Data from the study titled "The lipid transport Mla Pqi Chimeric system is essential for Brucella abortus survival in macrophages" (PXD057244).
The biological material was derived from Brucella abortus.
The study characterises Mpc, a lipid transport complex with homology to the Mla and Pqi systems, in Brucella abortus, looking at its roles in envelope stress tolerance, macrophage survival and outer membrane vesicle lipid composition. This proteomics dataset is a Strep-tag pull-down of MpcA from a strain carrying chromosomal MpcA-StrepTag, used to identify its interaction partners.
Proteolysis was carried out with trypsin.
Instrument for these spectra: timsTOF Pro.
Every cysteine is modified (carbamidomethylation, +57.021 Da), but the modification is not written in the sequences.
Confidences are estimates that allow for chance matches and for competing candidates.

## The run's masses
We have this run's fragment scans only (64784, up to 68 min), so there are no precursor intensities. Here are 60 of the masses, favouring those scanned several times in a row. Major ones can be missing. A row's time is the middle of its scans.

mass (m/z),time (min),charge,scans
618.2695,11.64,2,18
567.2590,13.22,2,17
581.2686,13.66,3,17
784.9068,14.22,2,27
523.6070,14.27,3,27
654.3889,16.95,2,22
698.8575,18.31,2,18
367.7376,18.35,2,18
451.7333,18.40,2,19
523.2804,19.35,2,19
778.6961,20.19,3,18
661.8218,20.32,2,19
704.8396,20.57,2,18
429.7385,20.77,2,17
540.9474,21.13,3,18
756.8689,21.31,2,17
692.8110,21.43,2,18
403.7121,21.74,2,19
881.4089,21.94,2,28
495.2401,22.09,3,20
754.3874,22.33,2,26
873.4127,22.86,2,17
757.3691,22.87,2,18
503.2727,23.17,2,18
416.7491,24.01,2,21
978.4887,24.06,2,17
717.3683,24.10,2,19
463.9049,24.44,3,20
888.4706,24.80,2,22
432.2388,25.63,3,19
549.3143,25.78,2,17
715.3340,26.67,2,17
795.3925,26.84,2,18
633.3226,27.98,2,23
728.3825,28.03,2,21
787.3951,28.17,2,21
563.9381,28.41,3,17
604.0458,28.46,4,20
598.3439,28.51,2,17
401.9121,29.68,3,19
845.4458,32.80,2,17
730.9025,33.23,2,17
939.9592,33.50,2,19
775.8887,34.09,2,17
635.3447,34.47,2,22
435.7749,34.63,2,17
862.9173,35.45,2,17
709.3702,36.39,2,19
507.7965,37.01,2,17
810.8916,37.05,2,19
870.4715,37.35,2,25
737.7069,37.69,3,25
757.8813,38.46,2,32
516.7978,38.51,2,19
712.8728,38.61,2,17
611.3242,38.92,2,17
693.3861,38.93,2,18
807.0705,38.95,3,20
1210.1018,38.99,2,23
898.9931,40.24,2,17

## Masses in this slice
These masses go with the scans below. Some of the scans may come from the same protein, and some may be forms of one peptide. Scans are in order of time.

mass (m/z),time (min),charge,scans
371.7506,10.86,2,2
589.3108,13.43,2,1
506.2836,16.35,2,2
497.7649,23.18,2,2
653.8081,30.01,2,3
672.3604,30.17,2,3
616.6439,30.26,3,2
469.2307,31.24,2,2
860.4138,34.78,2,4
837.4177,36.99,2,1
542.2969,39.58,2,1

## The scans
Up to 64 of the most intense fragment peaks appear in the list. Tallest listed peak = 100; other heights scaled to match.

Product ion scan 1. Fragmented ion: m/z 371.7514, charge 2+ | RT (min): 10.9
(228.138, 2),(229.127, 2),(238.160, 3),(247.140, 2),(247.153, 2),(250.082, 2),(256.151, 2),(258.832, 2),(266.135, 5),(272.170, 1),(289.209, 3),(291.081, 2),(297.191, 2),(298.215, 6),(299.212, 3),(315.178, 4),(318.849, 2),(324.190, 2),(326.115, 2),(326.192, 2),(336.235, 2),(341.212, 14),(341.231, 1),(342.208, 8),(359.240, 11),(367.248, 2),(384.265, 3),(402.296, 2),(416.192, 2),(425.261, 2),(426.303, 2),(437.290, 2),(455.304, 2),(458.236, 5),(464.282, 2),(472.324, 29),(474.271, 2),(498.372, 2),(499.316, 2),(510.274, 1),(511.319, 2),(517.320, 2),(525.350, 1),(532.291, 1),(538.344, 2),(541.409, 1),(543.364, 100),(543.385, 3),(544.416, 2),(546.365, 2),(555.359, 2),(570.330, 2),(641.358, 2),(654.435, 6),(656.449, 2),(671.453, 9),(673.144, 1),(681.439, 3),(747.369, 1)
Likeliest peptide: AKALLAR
Est. probability: 95%
Annotated peaks: y2-NH3 229.127, internal ALL 298.215, y6^2 336.235, y3-H2O 341.231, y3-NH3 342.208, y3 359.240, b4 384.265, y4-NH3 455.304, y4 472.324, y5 543.364, y6-NH3 654.435, y6 671.453

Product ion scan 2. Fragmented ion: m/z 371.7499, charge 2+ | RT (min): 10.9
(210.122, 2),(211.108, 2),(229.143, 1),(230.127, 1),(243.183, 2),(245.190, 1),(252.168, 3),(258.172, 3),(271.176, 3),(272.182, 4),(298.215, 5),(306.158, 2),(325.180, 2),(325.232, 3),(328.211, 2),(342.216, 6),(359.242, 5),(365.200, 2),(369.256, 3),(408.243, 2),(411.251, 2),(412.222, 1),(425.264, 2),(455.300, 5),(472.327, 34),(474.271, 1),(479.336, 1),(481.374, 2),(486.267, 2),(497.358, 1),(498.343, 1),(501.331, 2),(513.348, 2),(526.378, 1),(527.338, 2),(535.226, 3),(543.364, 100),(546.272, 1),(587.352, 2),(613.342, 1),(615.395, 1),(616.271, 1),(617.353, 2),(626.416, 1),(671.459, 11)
The same precursor as scan 1 and at about the same time. The peaks in common include that scan's y3, y4, y5 and y6.
Likeliest peptide: AKALLAR
Est. probability: 98%
Annotated peaks: a3 243.183, b3 271.176, y5^2 272.182, internal ALL 298.215, y3-NH3 342.216, y3 359.242, y4-NH3 455.300, y4 472.327, b5-H2O 479.336, y5 543.364, y6 671.459

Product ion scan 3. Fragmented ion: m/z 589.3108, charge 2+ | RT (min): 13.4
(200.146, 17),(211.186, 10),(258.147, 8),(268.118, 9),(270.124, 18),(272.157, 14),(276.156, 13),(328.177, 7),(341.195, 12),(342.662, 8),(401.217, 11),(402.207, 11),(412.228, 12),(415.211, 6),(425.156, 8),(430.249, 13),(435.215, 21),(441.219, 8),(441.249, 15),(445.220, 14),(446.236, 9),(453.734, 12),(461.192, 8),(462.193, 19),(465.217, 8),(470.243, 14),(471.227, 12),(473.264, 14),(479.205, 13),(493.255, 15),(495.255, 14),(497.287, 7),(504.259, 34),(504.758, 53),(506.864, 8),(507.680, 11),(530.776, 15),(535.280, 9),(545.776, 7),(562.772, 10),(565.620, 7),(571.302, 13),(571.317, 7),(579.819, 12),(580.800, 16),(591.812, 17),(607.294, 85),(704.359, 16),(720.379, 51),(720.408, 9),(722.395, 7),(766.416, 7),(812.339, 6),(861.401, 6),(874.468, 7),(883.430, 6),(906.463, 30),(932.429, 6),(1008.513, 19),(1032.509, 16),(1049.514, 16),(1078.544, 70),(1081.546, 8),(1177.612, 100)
Likeliest peptide: VATWLHGHEK
Est. probability: 99%
Annotated peaks: y2-H2O 258.147, b3 272.157, y2 276.156, internal TWL 401.217, y7-NH3^2 445.220, y7^2 453.734, internal HGHE 461.192, y4 470.243, y8-H2O^2 495.255, y8^2 504.259, y9-H2O^2 530.776, b5 571.317, precursor-NH3^2 580.800, y5 607.294, y6 720.379, y7 906.463, y9 1078.544, precursor 1177.612

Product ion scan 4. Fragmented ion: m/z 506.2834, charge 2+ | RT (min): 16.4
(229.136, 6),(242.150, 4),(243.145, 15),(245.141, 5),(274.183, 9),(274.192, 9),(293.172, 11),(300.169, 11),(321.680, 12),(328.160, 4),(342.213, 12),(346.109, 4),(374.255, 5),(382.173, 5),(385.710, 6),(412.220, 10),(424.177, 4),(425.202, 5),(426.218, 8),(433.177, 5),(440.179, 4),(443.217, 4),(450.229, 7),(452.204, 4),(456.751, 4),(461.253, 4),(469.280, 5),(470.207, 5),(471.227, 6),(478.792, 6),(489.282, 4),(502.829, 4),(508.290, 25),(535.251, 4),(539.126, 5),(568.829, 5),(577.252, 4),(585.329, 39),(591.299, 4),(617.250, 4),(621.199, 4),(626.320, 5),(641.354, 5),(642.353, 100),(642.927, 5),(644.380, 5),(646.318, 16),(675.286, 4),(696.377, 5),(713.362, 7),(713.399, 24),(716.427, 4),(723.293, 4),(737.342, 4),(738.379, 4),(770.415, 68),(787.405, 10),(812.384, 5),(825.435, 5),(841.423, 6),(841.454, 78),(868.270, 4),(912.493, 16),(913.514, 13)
Likeliest peptide: VAAGAGPDVVR
Est. probability: 99%
Annotated peaks: b3 242.150, y2 274.183, y5^2 293.172, y6^2 321.680, y8^2 385.710, y9-H2O^2 412.220, y10^2 456.751, y5 585.329, y6 642.353, y7-NH3 696.377, y7 713.399, b9 738.379, y8 770.415, y9 841.454, y10 912.493

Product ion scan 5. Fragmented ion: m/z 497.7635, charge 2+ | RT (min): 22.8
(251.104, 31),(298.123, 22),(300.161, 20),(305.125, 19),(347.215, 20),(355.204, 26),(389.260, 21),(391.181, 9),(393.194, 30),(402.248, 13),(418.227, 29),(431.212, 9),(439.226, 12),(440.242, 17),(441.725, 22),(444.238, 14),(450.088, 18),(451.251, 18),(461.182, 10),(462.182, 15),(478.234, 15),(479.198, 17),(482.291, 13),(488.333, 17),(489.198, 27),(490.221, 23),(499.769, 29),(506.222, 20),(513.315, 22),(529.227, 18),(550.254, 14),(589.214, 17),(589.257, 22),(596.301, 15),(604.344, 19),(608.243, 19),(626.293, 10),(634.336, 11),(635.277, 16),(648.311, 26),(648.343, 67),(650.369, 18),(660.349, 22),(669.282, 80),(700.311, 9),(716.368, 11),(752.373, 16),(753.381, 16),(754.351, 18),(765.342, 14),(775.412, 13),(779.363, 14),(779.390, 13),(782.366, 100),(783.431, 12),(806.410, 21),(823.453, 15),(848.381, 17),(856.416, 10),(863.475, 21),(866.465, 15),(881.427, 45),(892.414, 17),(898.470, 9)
Likeliest peptide: IVIYDTDR
Est. probability: 99%
Annotated peaks: y4-NH3 489.198, y4 506.222, b5 604.344, y5 669.282, y6-NH3 765.342, y6 782.366, y7 881.427

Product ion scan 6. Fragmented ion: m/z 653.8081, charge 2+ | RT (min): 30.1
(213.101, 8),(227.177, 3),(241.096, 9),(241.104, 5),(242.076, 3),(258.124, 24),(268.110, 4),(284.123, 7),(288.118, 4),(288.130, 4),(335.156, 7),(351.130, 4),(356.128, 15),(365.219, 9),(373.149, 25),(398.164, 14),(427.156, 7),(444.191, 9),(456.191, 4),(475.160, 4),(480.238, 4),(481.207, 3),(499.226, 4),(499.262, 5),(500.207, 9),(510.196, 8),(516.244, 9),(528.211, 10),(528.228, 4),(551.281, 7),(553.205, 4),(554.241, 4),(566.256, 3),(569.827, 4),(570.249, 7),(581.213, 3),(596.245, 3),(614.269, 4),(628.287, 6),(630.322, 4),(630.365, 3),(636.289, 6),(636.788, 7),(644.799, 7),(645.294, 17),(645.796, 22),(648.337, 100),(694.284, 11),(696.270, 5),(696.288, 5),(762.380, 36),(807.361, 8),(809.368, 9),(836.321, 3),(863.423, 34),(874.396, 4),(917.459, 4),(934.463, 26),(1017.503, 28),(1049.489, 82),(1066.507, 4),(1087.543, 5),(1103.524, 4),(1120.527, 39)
Likeliest peptide: WADATNPADFAK
Est. probability: 99%
Annotated peaks: b2 258.124, internal PAD 284.123, y3 365.219, b3 373.149, internal NPAD 398.164, b4 444.191, y4 480.238, y10-H2O^2 516.244, y5 551.281, y6-H2O 630.322, precursor-H2O^2 644.799, precursor-NH3^2 645.294, precursor-NH3^2+i 645.796, y6 648.337, y7 762.380, b8-H2O 809.368, y8 863.423, y9 934.463, y10 1049.489, y11 1120.527
Probably mixed in: TDAPLLSGDEMR/2 at m/z 652.81, with b3 288.118, y6 694.284, y7 807.361, y9 1017.503

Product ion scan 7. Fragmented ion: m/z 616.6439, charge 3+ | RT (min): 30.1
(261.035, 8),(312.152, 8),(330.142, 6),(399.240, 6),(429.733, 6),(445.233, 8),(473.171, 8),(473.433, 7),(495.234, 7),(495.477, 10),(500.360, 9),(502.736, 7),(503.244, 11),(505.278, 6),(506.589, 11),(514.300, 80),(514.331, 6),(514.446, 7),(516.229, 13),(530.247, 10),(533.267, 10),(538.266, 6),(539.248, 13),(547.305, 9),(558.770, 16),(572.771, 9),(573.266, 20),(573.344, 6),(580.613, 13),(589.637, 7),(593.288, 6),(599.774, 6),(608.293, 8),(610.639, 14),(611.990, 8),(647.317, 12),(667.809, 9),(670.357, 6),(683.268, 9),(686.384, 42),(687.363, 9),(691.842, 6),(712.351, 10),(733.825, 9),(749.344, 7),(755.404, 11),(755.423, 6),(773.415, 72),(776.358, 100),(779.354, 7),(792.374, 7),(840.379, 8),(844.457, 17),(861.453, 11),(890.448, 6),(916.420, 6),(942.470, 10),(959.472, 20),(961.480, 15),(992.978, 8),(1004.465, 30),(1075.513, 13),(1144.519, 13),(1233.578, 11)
Likeliest peptide: KGAEFNEIDASATPELR
Est. probability: 99%
Annotated peaks: y3-H2O 399.240, b9^2 502.736, a5 505.278, y4 514.300, b5 533.267, b10^2 538.266, b11-H2O^2 572.771, b11-NH3^2 573.266, b12-H2O^2 608.293, precursor-H2O^3 610.639, b6 647.317, b13^2 667.809, y6 686.384, y7-H2O 755.404, y7 773.415, b7 776.358, y8 844.457, y9-NH3 942.470, y9 959.472, b9 1004.465, b10 1075.513, b11-H2O 1144.519, b12 1233.578

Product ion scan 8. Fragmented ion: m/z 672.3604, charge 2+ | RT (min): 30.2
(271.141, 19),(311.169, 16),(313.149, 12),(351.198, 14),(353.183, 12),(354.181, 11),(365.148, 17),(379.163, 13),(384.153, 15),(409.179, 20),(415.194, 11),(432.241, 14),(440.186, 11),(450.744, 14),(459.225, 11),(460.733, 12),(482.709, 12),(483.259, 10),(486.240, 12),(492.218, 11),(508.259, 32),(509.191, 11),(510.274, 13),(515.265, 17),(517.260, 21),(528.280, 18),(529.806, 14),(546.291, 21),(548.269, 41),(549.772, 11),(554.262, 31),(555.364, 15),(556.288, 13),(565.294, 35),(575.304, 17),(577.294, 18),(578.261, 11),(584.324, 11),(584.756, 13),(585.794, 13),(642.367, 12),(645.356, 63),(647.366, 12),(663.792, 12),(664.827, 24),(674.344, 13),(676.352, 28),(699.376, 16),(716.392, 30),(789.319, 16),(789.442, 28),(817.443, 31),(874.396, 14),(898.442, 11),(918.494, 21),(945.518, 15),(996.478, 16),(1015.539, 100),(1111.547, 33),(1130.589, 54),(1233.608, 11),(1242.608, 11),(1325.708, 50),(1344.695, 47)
Likeliest peptide: ITNPTTAVLEER
Est. probability: 99%
Annotated peaks: b3-H2O 311.169, internal TNP 313.149, y3-H2O 415.194, y8-H2O^2 450.744, y4-H2O 528.280, y4 546.291, y10-H2O^2 556.288, y10^2 565.294, y5 645.356, b7 699.376, y6 716.392, y7 817.443, y8 918.494, y9 1015.539

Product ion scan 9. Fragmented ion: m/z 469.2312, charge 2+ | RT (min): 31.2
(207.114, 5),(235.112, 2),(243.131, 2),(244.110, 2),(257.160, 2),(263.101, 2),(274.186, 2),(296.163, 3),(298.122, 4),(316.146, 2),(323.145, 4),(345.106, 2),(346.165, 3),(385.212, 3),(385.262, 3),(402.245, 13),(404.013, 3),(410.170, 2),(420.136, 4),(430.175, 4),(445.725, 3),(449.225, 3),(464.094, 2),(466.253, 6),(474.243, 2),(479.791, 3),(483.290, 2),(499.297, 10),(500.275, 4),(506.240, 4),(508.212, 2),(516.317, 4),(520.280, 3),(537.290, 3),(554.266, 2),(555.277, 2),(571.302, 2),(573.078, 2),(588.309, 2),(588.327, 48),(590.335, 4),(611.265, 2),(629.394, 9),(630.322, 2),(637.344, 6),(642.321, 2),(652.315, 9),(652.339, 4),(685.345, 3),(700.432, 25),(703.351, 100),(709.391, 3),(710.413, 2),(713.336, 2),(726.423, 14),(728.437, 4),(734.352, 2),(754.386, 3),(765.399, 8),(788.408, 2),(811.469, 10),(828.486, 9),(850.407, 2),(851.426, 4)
Likeliest peptide: SFDWQVR
Est. probability: 99%
Annotated peaks: a2 207.114, b2 235.112, y2-NH3 257.160, internal FD 263.101, y2 274.186, y3-NH3 385.212, y3 402.245, y4-NH3 571.302, y4 588.327, y5-H2O 685.345, y5 703.351, y6 850.407

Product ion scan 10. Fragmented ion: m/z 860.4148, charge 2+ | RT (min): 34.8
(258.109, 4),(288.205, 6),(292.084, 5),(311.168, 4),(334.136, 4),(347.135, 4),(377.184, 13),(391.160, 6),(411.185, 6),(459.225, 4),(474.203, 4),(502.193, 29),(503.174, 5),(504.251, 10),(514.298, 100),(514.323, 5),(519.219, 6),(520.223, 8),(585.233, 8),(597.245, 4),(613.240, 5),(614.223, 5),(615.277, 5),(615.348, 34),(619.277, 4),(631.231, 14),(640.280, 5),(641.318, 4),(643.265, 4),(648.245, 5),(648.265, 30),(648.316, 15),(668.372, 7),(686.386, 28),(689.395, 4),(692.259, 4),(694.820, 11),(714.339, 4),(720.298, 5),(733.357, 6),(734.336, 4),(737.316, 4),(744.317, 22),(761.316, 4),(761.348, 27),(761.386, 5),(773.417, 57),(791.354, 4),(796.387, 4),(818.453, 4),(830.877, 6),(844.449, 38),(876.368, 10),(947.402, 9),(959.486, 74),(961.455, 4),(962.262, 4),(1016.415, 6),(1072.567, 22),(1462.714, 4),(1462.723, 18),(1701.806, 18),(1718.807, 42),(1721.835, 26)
Against scan 7, this peptide measures about 128.09 Da lighter. Shared peaks include that scan's y4, y6, y7, y8 and y9. Moved by the same mass: that scan's b6 to 519.219 (b5 here), b7 to 648.265 (b6 here), b9 to 876.368 (b8 here), b10 to 947.402 (b9 here).
Likeliest peptide: GAEFNEIDASATPELR
Est. probability: 99%
Annotated peaks: b3 258.109, y2 288.205, internal EFN 391.160, b5-NH3 502.193, y4 514.298, b5 519.219, y5 615.348, b6-NH3 631.231, b6 648.265, y6-H2O 668.372, y6 686.386, a7 733.357, b7-NH3 744.317, b7 761.348, y7 773.417, y14^2 796.387, y8 844.449, b8 876.368, b9 947.402, y9 959.486, y10 1072.567, y13 1462.714

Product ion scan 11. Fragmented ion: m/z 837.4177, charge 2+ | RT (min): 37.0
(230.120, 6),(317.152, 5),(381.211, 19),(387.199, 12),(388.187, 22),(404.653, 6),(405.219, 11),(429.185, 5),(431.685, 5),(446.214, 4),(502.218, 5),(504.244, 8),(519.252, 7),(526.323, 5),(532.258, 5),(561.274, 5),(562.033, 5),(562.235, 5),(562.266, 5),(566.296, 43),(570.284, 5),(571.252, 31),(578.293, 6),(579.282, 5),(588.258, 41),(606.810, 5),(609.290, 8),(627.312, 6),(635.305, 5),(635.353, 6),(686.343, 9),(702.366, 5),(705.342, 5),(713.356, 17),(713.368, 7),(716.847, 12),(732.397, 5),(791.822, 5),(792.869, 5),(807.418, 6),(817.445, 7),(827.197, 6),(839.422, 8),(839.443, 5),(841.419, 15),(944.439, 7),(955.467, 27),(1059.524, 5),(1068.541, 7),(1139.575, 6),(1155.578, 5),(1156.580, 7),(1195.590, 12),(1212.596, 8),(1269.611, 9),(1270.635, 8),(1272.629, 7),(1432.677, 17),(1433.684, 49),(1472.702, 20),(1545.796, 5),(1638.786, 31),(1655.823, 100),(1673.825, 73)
Likeliest peptide: QLYGGSINQFGQSFK
Est. probability: 99%
Annotated peaks: y3 381.211, b3-H2O 387.199, b3-NH3 388.187, b3 405.219, b5 519.252, y5 566.296, y10^2 578.293, y11^2 606.810, y12^2 635.305, y6 713.356, y13^2 716.847, y7 841.419, b9-NH3 944.439, y8 955.467, y9 1068.541, y10 1155.578, y10+i 1156.580, y11-NH3 1195.590, y11 1212.596, y12 1269.611, y13 1432.677, y14 1545.796, precursor 1673.825

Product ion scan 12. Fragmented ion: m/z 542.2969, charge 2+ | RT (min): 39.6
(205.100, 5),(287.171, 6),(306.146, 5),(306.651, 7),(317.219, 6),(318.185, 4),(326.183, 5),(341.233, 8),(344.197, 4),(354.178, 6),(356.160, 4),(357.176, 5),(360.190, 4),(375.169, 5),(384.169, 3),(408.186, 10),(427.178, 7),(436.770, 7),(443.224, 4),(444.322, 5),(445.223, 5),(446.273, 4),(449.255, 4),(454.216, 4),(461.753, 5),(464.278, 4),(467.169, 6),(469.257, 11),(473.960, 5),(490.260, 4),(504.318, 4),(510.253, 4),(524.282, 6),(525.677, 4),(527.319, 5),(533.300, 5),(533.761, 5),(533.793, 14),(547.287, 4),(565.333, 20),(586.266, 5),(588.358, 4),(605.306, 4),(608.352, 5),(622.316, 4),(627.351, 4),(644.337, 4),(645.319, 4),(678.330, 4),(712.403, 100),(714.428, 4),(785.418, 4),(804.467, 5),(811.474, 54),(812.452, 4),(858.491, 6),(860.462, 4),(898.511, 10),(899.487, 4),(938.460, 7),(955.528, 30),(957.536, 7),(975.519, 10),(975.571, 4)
Likeliest peptide: GAGSVFTFGIK
Est. probability: 99%
Annotated peaks: internal TFG 306.146, y3 317.219, b5-H2O 354.178, y4-H2O 446.273, y4 464.278, y9-H2O^2 469.257, precursor-H2O^2 533.300, y5 565.333, y6 712.403, y7 811.474, y8 898.511, y9 955.528

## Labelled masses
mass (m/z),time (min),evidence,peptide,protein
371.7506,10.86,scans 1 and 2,AKALLAR,grxC
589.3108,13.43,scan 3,VATWLHGHEK,O-succinylhomoserine sulfhydrylase (Q57DV9)
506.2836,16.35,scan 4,VAAGAGPDVVR,O-succinylhomoserine sulfhydrylase (Q57DV9)
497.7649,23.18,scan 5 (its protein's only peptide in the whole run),IVIYDTDR,Uncharacterized protein (Q57AN7) (rests on one peptide)
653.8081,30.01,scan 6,WADATNPADFAK,O-succinylhomoserine sulfhydrylase (Q57DV9)
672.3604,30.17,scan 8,ITNPTTAVLEER,O-succinylhomoserine sulfhydrylase (Q57DV9)
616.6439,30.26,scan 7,KGAEFNEIDASATPELR,grxC
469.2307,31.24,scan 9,SFDWQVR,O-succinylhomoserine sulfhydrylase (Q57DV9)
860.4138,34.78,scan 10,GAEFNEIDASATPELR,grxC
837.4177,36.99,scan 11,QLYGGSINQFGQSFK,O-succinylhomoserine sulfhydrylase (Q57DV9)
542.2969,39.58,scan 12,GAGSVFTFGIK,O-succinylhomoserine sulfhydrylase (Q57DV9)

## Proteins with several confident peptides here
- Scans 1, 2, 7 and 10: 3 peptides of Glutaredoxin (grxC, Q57B16). These scans cover residues 18-41 of its 88 residues.
- Scans 3, 4, 6, 8, 9, 11 and 12: 7 peptides of O-succinylhomoserine sulfhydrylase (BruAb1_0807, Q57DV9). These scans cover residues 60-71, 110-143, 305-314, 339-349 and 395-405 of its 427 residues.